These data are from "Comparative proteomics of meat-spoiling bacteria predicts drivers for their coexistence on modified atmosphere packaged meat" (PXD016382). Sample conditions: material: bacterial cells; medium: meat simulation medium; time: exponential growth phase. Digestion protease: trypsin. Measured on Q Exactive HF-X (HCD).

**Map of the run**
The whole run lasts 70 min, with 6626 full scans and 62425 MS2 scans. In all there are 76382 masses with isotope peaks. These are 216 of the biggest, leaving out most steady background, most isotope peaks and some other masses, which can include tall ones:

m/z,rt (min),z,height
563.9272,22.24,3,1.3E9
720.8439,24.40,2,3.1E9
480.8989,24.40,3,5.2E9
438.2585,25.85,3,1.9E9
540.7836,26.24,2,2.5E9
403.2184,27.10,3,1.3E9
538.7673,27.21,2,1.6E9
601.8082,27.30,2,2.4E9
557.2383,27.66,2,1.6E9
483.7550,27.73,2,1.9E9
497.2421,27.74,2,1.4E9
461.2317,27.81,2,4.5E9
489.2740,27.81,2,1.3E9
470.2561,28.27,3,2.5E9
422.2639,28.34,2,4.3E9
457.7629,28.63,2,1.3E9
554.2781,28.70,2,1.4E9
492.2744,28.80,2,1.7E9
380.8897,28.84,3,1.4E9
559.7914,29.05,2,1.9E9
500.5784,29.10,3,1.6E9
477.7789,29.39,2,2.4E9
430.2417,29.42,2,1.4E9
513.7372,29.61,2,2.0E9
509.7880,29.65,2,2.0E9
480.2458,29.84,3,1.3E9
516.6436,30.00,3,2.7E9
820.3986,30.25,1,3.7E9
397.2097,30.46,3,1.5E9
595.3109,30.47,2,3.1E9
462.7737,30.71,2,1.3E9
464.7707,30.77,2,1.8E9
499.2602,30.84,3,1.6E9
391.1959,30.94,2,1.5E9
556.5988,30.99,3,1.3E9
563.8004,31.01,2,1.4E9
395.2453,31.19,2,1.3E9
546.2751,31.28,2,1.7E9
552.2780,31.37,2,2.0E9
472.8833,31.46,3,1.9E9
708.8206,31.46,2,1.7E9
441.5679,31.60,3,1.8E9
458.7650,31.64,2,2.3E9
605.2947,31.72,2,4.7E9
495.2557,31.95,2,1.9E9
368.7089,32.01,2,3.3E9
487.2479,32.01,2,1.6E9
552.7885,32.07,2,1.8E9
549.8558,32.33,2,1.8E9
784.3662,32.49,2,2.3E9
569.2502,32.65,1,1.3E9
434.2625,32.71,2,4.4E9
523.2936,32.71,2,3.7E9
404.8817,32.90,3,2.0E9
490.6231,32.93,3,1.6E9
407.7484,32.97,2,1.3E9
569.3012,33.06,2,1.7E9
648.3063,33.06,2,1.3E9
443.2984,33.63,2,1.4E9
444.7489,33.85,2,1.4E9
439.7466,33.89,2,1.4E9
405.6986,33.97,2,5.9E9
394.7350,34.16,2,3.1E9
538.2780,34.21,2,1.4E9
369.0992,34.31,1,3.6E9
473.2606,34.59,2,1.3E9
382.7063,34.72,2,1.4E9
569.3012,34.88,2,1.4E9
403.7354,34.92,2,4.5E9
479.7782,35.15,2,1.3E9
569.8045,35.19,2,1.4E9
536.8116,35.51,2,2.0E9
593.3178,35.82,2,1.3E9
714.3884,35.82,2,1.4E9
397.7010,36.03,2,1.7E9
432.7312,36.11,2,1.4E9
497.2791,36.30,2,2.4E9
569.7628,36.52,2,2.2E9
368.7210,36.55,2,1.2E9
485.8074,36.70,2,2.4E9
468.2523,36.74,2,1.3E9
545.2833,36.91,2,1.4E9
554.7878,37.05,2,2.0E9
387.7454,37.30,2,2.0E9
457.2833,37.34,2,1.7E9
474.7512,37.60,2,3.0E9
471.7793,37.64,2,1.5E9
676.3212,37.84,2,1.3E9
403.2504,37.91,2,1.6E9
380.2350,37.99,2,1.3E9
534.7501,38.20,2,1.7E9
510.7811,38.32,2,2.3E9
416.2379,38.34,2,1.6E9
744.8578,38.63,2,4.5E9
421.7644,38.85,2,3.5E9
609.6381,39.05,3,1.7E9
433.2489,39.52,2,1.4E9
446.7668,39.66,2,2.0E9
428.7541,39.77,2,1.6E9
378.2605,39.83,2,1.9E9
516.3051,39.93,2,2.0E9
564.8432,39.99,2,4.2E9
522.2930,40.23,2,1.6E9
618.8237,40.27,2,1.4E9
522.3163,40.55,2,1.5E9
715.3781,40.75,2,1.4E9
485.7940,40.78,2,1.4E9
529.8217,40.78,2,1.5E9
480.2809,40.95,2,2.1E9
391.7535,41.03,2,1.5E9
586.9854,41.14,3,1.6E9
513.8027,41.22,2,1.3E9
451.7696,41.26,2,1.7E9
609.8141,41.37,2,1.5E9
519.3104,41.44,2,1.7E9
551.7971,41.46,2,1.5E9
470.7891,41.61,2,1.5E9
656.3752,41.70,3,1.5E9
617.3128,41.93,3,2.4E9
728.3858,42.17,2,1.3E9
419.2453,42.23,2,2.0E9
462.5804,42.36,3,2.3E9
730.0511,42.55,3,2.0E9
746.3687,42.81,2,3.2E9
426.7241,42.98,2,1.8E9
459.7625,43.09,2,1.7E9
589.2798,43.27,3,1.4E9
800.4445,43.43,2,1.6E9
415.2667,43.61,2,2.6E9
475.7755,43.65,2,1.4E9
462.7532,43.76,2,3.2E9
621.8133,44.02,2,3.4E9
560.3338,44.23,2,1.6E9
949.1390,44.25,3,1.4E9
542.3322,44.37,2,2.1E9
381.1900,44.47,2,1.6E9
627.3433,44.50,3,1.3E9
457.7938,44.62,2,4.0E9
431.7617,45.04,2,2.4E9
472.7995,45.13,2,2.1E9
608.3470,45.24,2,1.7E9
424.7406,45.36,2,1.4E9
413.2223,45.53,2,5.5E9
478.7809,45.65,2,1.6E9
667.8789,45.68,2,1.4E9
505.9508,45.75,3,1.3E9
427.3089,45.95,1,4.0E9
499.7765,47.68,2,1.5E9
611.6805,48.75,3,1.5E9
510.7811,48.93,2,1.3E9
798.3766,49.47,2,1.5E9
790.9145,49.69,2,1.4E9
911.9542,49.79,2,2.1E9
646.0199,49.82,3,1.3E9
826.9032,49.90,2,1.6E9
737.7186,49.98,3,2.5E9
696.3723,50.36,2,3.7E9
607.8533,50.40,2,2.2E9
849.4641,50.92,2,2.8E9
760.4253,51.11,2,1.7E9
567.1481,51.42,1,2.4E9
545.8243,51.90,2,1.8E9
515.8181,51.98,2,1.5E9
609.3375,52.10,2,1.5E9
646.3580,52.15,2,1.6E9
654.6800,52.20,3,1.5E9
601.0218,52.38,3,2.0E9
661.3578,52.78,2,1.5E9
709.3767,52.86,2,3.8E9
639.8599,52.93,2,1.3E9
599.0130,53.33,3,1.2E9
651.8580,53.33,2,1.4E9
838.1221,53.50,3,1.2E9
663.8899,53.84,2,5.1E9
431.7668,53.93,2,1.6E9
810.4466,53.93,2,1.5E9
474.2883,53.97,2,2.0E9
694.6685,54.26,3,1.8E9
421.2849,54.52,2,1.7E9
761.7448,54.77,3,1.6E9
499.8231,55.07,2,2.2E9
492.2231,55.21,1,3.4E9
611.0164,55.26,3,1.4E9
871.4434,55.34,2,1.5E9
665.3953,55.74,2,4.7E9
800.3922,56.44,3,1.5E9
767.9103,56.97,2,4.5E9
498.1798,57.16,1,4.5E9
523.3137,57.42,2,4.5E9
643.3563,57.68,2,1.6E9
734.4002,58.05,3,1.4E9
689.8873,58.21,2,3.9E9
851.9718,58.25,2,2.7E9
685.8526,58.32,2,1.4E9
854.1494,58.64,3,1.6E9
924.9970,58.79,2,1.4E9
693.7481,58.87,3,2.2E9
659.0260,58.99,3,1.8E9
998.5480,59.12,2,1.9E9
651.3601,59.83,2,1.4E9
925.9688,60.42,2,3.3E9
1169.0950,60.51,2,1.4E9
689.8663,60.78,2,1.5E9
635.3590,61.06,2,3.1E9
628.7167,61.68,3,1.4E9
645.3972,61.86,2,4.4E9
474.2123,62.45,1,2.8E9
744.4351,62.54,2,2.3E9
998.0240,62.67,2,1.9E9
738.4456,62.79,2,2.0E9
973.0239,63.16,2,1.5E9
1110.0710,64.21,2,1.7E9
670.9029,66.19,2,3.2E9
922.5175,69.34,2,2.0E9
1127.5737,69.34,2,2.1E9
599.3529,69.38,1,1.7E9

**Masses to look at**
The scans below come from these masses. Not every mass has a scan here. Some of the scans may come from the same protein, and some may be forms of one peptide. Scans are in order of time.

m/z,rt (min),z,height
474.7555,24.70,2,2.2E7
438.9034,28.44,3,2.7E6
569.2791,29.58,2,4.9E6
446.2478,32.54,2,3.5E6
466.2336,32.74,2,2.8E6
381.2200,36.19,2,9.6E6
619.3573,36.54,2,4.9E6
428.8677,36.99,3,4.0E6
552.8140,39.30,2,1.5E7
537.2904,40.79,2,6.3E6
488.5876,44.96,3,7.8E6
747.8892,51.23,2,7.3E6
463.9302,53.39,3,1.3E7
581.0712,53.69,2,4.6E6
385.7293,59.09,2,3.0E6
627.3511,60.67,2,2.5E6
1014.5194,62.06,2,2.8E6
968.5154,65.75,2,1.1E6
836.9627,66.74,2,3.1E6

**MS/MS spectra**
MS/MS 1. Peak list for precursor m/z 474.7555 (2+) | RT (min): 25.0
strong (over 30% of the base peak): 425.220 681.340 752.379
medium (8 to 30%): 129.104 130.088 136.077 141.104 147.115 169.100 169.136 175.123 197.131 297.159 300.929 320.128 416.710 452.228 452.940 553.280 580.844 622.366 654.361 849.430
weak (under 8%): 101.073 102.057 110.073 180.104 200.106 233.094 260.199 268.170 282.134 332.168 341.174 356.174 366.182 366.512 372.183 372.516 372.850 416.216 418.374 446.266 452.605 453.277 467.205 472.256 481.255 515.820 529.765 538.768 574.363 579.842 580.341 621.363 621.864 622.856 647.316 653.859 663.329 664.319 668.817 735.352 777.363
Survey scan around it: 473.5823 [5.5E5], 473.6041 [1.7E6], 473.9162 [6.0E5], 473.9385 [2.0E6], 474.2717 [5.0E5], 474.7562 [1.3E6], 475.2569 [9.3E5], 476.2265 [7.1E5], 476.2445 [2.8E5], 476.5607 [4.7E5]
Peptide: VPAQTGGYR
P(correct): 99%
Protein: Arginine repressor (argR, A0AAW9K503)
Annotation: 175.123 is y1 | 452.228 is y4 | 553.280 is y5 | 681.340 is y6 | 341.174 is y6++ | 752.379 is y7 | 849.430 is y8 | 425.220 is y8++ | 197.131 is b2 | 268.170 is b3 | 663.329 is y6-H2O | 664.319 is y6-NH3 | 332.168 is y6-H2O++ | 735.352 is y7-NH3 | 416.216 is y8-H2O++ | 416.710 is y8-NH3++ | 169.136 is a2 | 141.104 is int(PA-CO) | 169.100 is int(PA) | 200.106 is int(AQ) | 297.159 is int(PAQ) | 101.073 is Q immonium | 136.077 is Y immonium

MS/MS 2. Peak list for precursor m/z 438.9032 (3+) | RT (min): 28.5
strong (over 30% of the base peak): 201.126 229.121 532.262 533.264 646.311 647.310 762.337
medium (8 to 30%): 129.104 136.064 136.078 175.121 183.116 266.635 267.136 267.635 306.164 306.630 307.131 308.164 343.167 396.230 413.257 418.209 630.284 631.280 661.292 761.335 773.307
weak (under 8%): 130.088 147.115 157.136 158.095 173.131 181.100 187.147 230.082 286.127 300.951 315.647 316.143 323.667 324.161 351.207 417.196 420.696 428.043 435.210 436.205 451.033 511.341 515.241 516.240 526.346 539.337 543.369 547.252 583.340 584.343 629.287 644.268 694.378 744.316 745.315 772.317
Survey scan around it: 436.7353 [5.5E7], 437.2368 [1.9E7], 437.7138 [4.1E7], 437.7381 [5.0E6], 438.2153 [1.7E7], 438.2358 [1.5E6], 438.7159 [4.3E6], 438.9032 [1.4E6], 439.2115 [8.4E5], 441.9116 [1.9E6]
Peptide: KGLNLQNENER
P(correct): 90%
Protein: DNA primase (dnaG, A0AAW9JQV8)
Annotation: 175.121 is y1 | 418.209 is y3 | 547.252 is y4 | 661.292 is y5 | 413.257 is b4 | 526.346 is b5 | 158.095 is y1-NH3 | 644.268 is y5-NH3 | 772.317 is y6-NH3 | 396.230 is b4-NH3
Probable co-eluting peptide: IDNPEMR/2 at m/z 437.71, with 229.121 is b2 | 306.164 is y2 | 343.167 is b3 | 435.210 is y3 | 532.262 is y4 | 761.335 is y6

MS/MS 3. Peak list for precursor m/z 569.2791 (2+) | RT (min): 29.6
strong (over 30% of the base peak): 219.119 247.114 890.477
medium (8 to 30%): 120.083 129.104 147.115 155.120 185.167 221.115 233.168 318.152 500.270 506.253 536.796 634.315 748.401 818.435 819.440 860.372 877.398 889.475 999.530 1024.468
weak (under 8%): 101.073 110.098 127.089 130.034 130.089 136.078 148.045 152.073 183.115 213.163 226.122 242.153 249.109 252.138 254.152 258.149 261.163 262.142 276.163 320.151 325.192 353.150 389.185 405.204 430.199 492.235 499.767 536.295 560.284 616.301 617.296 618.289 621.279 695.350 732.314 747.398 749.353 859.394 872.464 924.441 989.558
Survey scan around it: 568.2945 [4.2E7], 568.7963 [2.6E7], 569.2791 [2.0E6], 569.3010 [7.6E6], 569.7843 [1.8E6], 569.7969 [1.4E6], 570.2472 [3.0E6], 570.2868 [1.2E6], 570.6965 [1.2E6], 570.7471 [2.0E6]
Peptide: IFQQETEDK
P(correct): 90%
Protein: DNA primase (dnaG, A0AAW9JQV8)
Annotation: 147.115 is y1 | 262.142 is y2 | 492.235 is y4 | 621.279 is y5 | 877.398 is y7 | 1024.468 is y8 | 261.163 is b2 | 129.104 is y1-H2O | 130.089 is y1-NH3 | 732.314 is y6-NH3 | 860.372 is y7-NH3 | 430.199 is y7-H2O++ | 859.394 is b7-NH3 | 233.168 is a2 | 101.073 is Q immonium | 120.083 is F immonium
Probable co-eluting peptide: M(ox)VAAIQTEEK/2 at m/z 568.29, with 247.114 is b2 | 318.152 is b3 | 405.204 is y3 | 506.253 is y4 | 634.315 is y5 | 747.398 is y6 | 818.435 is y7 | 889.475 is y8

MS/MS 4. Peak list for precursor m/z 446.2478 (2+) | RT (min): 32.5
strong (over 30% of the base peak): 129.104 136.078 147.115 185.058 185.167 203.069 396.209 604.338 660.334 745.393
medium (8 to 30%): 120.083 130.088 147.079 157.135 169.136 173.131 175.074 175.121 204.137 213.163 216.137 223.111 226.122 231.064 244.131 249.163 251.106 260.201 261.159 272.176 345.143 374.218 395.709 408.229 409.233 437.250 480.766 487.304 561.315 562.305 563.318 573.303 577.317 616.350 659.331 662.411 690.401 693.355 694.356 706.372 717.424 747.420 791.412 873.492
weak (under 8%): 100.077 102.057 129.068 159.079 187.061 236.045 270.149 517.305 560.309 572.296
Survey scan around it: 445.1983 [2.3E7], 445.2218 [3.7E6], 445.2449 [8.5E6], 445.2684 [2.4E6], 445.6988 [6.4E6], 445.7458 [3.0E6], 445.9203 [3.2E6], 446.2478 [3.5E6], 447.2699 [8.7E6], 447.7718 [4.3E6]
Peptide: SSLSEQLK
P(correct): 99%
Protein: DNA primase (dnaG, A0AAW9JQV8)
Annotation: 147.115 is y1 | 260.201 is y2 | 517.305 is y4 | 604.338 is y5 | 717.424 is y6 | 175.074 is b2 | 129.104 is y1-H2O | 130.088 is y1-NH3 | 270.149 is b3-H2O | 147.079 is a2 | 102.057 is E immonium
Probable co-eluting peptide: VLYSKEELAQR/3 at m/z 445.92, with 175.121 is y1 | 213.163 is b2 | 374.218 is y3 | 487.304 is y4 | 616.350 is y5 | 745.393 is y6 | 873.492 is y7

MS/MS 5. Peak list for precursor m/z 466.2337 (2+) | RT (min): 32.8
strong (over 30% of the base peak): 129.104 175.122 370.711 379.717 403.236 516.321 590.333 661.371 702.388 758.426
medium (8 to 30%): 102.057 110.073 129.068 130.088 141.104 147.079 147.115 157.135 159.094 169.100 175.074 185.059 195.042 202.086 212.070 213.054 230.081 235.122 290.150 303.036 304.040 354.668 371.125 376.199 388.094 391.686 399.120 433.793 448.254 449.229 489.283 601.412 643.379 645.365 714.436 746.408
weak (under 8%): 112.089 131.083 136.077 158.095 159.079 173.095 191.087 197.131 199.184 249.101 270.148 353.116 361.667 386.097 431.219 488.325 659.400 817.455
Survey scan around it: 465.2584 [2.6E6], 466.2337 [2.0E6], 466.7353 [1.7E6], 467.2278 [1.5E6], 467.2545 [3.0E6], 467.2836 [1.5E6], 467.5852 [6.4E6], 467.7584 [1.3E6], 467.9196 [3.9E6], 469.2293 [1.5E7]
Peptide: DNGELIDR
P(correct): 85%
Alternative assignments: DNGELLDR (10%)
Protein: DNA primase (dnaG, A0AAW9JQV8)
Annotation, taking the likeliest candidate: 175.122 is y1 | 290.150 is y2 | 403.236 is y3 | 516.321 is y4 | 645.365 is y5 | 702.388 is y6 | 230.081 is b2 | 158.095 is y1-NH3 | 212.070 is b2-H2O | 213.054 is b2-NH3 | 399.120 is b4-NH3 | 202.086 is a2 | 102.057 is E immonium | 112.089 is R-NH3 immonium

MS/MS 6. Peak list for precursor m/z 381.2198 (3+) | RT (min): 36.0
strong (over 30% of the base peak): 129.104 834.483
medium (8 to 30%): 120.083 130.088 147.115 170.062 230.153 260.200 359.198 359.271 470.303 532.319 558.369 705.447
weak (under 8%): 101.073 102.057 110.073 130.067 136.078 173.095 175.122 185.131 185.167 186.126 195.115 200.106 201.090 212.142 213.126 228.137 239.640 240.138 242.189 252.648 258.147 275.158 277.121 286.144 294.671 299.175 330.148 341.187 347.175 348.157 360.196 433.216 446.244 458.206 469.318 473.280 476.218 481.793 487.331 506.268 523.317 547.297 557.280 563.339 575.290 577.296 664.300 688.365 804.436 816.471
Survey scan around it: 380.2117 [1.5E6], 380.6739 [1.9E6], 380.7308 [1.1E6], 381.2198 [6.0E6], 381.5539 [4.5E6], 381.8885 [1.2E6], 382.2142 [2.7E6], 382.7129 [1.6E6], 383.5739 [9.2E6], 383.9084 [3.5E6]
Peptide: unassigned

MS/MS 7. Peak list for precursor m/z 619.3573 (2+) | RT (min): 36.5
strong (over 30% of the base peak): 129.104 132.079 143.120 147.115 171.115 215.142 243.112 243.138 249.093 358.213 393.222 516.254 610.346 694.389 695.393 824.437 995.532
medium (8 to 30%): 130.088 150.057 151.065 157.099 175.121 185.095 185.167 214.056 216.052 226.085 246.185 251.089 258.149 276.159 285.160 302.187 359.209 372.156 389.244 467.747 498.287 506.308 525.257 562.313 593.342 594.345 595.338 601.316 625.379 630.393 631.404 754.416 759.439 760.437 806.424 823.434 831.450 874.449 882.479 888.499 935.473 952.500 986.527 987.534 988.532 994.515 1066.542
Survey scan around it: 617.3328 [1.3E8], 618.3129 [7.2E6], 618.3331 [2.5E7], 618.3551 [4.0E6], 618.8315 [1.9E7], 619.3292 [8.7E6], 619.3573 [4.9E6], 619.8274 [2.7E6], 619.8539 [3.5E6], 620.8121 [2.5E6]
Peptide: ELIQEHVIEK
P(correct): 90%
Protein: Arginine repressor (argR, A0AAW9K503)
Annotation: 147.115 is y1 | 276.159 is y2 | 389.244 is y3 | 625.379 is y5 | 754.416 is y6 | 882.479 is y7 | 498.287 is y8++ | 243.138 is b2 | 129.104 is y1-H2O | 130.088 is y1-NH3 | 258.149 is y2-H2O | 831.450 is b7-H2O | 215.142 is a2 | 610.346 is precursor-H2O++
Probable co-eluting peptide: GLNQETSIM(ox)VK/2 at m/z 618.33, with 171.115 is b2 | 246.185 is y2 | 285.160 is b3 | 393.222 is y3 | 506.308 is y4 | 593.342 is y5 | 694.389 is y6 | 823.434 is y7

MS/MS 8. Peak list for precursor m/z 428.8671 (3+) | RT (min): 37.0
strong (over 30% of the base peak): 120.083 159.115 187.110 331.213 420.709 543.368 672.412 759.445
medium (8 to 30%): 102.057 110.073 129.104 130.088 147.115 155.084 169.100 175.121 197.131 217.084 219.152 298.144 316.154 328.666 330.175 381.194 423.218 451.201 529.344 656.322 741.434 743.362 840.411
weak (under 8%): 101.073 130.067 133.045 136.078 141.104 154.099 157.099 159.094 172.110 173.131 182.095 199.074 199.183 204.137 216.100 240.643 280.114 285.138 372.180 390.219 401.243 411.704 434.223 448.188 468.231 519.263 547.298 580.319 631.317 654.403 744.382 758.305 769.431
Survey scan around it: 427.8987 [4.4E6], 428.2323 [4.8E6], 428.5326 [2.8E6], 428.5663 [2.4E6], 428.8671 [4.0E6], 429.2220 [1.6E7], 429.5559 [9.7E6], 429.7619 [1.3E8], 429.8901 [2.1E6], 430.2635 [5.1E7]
Peptide: QIFHC(cam)FSC(cam)GK via the M+1 peak
P(correct): 80%
Protein: DNA primase (dnaG, A0AAW9JQV8), if the peptide is right
Annotation: 147.115 is y1 | 204.137 is y2 | 451.201 is y4 | 758.305 is y6 | 448.188 is y7++ | 129.104 is y1-H2O | 130.088 is y1-NH3 | 187.110 is y2-NH3 | 101.073 is a1 | 110.073 is H immonium | 120.083 is F immonium | 133.045 is C(cam) immonium

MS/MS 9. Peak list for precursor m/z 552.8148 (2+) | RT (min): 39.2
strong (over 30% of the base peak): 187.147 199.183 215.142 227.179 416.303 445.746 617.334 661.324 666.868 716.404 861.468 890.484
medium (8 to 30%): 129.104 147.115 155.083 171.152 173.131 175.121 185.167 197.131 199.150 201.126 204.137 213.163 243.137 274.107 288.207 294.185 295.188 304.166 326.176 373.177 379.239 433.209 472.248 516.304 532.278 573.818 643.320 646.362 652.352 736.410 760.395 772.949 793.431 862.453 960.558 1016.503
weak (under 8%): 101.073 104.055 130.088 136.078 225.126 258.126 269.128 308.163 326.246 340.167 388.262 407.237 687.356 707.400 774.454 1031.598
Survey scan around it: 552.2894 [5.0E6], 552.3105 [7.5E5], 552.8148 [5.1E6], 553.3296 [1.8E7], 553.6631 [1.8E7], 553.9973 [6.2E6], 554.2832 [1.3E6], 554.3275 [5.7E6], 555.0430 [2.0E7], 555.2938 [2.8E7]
Peptide: TIPGNAYALGK
P(correct): 99%
Protein: Arginine repressor (argR, A0AAW9K503)
Annotation: 147.115 is y1 | 204.137 is y2 | 388.262 is y4 | 736.410 is y7 | 793.431 is y8 | 890.484 is y9 | 445.746 is y9++ | 215.142 is b2 | 129.104 is y1-H2O | 130.088 is y1-NH3 | 197.131 is b2-H2O | 294.185 is b3-H2O | 187.147 is a2 | 269.128 is int(PGN) | 340.167 is int(PGNA) | 136.078 is Y immonium

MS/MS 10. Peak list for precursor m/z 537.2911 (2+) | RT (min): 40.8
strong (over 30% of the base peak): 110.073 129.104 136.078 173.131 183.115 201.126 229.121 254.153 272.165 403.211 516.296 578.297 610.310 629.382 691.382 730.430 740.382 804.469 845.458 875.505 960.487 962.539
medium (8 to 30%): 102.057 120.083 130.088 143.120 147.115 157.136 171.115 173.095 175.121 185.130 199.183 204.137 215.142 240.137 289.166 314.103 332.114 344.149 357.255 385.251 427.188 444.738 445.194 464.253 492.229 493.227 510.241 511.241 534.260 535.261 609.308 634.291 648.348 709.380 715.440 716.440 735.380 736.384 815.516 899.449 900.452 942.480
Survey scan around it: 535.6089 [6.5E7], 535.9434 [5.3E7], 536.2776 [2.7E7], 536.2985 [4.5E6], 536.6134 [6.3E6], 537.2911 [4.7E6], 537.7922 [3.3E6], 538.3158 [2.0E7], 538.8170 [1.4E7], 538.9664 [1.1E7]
Peptide: LDDTLLNNR
P(correct): 99%
Protein: DNA primase (dnaG, A0AAW9JQV8)
Annotation: 175.121 is y1 | 289.166 is y2 | 403.211 is y3 | 516.296 is y4 | 629.382 is y5 | 730.430 is y6 | 845.458 is y7 | 960.487 is y8 | 229.121 is b2 | 344.149 is b3 | 445.194 is b4 | 942.480 is y8-H2O | 427.188 is b4-H2O | 201.126 is a2 | 314.103 is int(DDT-H2O) | 332.114 is int(DDT)

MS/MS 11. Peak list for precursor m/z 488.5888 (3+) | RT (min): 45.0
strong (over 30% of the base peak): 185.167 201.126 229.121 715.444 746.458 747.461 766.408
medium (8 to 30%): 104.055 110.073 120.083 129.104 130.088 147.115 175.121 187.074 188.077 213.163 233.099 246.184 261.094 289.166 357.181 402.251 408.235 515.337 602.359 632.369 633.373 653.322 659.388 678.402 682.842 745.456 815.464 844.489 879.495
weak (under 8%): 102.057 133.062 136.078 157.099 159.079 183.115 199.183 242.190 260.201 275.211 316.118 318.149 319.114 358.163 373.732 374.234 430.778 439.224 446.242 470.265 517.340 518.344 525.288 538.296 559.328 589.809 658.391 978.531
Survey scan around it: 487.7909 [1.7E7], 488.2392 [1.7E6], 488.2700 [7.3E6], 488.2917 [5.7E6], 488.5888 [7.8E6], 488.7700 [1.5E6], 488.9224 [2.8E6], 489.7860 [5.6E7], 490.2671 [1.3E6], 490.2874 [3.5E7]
Peptide: VGEEAYHYLLNR
P(correct): 99%
Protein: DNA primase (dnaG, A0AAW9JQV8)
Annotation: 175.121 is y1 | 289.166 is y2 | 402.251 is y3 | 515.337 is y4 | 678.402 is y5 | 815.464 is y6 | 408.235 is y6++ | 978.531 is y7 | 525.288 is y8++ | 589.809 is y9++ | 682.842 is y11++ | 157.099 is b2 | 129.104 is a2 | 316.118 is int(GEE) | 102.057 is E immonium | 110.073 is H immonium | 136.078 is Y immonium

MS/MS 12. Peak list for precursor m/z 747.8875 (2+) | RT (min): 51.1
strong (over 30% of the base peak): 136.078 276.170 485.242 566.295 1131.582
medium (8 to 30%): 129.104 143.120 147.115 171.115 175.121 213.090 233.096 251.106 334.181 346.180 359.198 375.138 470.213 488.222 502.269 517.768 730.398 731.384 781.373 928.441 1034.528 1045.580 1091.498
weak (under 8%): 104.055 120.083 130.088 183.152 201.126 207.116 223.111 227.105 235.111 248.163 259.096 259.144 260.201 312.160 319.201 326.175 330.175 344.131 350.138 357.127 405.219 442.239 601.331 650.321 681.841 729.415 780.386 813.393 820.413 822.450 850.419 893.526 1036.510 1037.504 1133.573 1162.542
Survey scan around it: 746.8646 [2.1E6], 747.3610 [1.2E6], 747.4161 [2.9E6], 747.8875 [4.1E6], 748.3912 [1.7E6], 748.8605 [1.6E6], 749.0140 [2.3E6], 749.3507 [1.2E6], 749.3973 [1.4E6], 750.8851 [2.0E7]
Peptide: YSLPPDIQFDTAK
P(correct): 99%
Protein: Arginine repressor (argR, A0AAW9K503)
Annotation: 147.115 is y1 | 319.201 is y3 | 822.450 is y7 | 1034.528 is y9 | 517.768 is y9++ | 1131.582 is y10 | 566.295 is y10++ | 251.106 is b2 | 129.104 is y1-H2O | 130.088 is y1-NH3 | 201.126 is y2-NH3 | 233.096 is b2-H2O | 346.180 is b3-H2O | 223.111 is a2 | 326.175 is int(PDI) | 120.083 is F immonium | 136.078 is Y immonium

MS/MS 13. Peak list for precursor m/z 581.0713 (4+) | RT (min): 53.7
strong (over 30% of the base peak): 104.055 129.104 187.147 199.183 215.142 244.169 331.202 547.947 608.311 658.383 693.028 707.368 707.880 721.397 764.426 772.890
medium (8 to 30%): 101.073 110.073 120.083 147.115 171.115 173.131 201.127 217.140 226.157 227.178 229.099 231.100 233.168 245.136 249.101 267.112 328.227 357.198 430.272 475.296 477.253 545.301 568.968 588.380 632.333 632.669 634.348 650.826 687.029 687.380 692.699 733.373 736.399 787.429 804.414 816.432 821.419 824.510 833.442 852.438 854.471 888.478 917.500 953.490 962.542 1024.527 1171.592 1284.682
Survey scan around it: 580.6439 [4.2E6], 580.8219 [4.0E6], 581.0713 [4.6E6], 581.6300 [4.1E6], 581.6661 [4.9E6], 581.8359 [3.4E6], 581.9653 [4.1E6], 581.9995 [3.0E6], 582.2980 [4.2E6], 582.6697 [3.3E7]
Peptide: LIQAHEETADLFQHVLLNTK via the M+1 peak
P(correct): 90%
Protein: DNA primase (dnaG, A0AAW9JQV8)
Annotation: 147.115 is y1 | 475.296 is y4 | 588.380 is y5 | 824.510 is y7 | 632.333 is y16+++ | 736.399 is y19+++ | 227.178 is b2 | 821.419 is b7 | 129.104 is y1-H2O | 199.183 is a2 | 101.073 is Q immonium | 110.073 is H immonium | 120.083 is F immonium | 632.669 is y16+++ M+1

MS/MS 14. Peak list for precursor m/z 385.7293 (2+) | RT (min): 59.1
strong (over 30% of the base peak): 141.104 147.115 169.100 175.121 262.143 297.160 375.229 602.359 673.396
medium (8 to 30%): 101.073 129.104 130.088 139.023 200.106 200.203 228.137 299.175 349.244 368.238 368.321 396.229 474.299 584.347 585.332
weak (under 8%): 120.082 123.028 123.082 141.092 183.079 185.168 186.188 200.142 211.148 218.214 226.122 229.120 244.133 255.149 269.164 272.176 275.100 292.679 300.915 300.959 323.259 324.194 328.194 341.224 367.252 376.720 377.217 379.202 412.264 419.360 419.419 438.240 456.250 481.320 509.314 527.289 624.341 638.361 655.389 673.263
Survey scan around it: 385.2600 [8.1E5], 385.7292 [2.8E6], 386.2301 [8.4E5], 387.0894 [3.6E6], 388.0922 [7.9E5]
Peptide: none found

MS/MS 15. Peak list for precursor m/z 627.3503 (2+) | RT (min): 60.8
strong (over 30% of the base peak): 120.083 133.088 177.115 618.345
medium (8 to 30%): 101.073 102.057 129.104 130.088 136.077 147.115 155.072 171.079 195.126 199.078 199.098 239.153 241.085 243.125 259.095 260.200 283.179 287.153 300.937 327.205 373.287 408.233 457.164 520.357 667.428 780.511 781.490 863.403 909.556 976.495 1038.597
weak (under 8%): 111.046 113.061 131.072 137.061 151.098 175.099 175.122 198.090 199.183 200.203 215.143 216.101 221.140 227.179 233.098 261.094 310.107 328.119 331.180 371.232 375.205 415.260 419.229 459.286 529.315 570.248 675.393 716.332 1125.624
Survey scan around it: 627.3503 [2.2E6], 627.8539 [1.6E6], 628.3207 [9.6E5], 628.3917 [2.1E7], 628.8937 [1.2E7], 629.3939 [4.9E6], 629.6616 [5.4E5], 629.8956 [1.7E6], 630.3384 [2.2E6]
Peptide: QSEELFFLLK
P(correct): 99%
Protein: MarR family transcriptional regulator (RAK27_07100, A0AAW9K818)
Annotation: 147.115 is y1 | 260.200 is y2 | 373.287 is y3 | 520.357 is y4 | 667.428 is y5 | 780.511 is y6 | 909.556 is y7 | 1038.597 is y8 | 1125.624 is y9 | 216.101 is b2 | 129.104 is y1-H2O | 130.088 is y1-NH3 | 198.090 is b2-H2O | 199.078 is b2-NH3 | 328.119 is b3-NH3 | 457.164 is b4-NH3 | 570.248 is b5-NH3 | 716.332 is b6-H2O | 863.403 is b7-H2O | 976.495 is b8-H2O | 101.073 is a1 | 618.345 is precursor-H2O++ | 408.233 is int(LFF) | 102.057 is E immonium | 120.083 is F immonium

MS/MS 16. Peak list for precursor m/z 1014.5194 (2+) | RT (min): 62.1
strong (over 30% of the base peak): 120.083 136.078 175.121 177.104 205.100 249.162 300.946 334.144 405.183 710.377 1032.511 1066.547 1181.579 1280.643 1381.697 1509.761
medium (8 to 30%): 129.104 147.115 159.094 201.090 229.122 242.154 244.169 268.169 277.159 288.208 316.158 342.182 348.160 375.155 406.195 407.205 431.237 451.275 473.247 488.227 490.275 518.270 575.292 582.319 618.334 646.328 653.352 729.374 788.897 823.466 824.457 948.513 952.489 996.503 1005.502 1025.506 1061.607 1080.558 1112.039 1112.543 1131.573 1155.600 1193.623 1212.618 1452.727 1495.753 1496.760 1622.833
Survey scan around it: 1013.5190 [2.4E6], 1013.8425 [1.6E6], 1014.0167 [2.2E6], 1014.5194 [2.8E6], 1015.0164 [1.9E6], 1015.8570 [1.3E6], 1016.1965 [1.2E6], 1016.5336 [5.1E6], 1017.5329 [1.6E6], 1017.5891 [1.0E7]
Peptide: none found

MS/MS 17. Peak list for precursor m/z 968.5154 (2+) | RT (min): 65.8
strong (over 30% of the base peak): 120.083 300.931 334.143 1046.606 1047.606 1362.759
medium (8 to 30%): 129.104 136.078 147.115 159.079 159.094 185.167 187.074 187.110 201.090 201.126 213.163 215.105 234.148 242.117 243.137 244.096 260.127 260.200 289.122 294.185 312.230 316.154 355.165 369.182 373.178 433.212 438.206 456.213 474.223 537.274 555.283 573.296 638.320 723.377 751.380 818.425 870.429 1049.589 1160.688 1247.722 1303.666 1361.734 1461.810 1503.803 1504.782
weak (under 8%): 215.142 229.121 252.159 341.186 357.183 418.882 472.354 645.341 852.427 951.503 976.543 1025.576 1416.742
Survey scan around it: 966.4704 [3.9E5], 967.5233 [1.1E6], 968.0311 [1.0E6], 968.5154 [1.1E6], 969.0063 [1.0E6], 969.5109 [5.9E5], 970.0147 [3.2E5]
Peptide: DAFVSIDYQDYFLVLK
P(correct): 90%
Protein: Arginine repressor (argR, A0AAW9K503)
Annotation: 147.115 is y1 | 260.200 is y2 | 472.354 is y4 | 1025.576 is y8 | 1303.666 is y10 | 1416.742 is y11 | 1503.803 is y12 | 187.074 is b2 | 334.143 is b3 | 433.212 is b4 | 129.104 is y1-H2O | 159.079 is a2 | 316.154 is int(SID) | 120.083 is F immonium | 136.078 is Y immonium

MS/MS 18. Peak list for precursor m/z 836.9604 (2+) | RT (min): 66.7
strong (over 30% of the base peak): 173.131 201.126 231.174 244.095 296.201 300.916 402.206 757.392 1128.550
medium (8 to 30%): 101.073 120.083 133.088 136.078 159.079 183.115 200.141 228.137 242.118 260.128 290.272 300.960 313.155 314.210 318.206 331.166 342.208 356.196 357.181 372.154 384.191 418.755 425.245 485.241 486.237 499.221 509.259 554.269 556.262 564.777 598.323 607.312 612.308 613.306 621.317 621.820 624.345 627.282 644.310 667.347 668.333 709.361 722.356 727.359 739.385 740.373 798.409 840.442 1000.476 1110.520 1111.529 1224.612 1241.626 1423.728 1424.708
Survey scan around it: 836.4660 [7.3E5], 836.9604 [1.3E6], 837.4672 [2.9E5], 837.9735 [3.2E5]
Peptide: SATAANQIQDQLLSLV via the M+1 peak
P(correct): 99%
Protein: Arginine repressor (argR, A0AAW9K503)
Annotation: 231.174 is y2 | 318.206 is y3 | 159.079 is b2 | 260.128 is b3 | 331.166 is b4 | 402.206 is b5 | 644.310 is b7 | 757.392 is b8 | 1000.476 is b10 | 1128.550 is b11 | 1241.626 is b12 | 242.118 is b3-H2O | 313.155 is b4-H2O | 384.191 is b5-H2O | 499.221 is b6-NH3 | 627.282 is b7-NH3 | 739.385 is b8-H2O | 740.373 is b8-NH3 | 1110.520 is b11-H2O | 1111.529 is b11-NH3 | 1224.612 is b12-NH3 | 1423.728 is b14-H2O | 1424.708 is b14-NH3 | 296.201 is int(LLS-H2O) | 314.210 is int(LLS) | 356.196 is int(NQI) | 357.181 is int(IQD) | 372.154 is int(QDQ) | 485.241 is int(QIQD) | 101.073 is Q immonium

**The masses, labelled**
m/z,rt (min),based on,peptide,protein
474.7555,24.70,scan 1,VPAQTGGYR,argR
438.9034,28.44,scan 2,KGLNLQNENER,dnaG
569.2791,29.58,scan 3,IFQQETEDK,dnaG
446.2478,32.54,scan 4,SSLSEQLK,dnaG
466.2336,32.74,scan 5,DNGELIDR,dnaG
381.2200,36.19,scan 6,unlabelled,-
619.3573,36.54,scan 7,ELIQEHVIEK,argR
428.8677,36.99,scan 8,QIFHC(cam)FSC(cam)GK via the M+1 peak (uncertain),"dnaG, if the peptide is right"
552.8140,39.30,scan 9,TIPGNAYALGK,argR
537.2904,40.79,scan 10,LDDTLLNNR,dnaG
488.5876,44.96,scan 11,VGEEAYHYLLNR,dnaG
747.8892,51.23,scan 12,YSLPPDIQFDTAK,argR
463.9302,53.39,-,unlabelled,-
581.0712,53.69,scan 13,LIQAHEETADLFQHVLLNTK via the M+1 peak,dnaG
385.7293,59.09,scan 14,unlabelled,-
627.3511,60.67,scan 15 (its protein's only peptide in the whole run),QSEELFFLLK,MarR family transcriptional regulator (A0AAW9K818) (rests on one peptide)
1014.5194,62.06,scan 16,unlabelled,-
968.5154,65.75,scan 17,DAFVSIDYQDYFLVLK,argR
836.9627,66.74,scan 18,SATAANQIQDQLLSLV via the M+1 peak,argR

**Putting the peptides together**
- Scans 1, 7, 9, 12, 17 and 18: 6 peptides of Arginine repressor (argR, A0AAW9K503). These scans cover residues 12-21, 53-74, 82-108 and 134-149 of its 149 residues.
- Scans 2, 3, 4, 5, 10, 11 and 13: 7 peptides of DNA primase (dnaG, A0AAW9JQV8). These scans cover residues 97-105, 119-150, 196-203, 226-234, 386-396 and 586-593 of its 628 residues. Scan 8 may belong here too.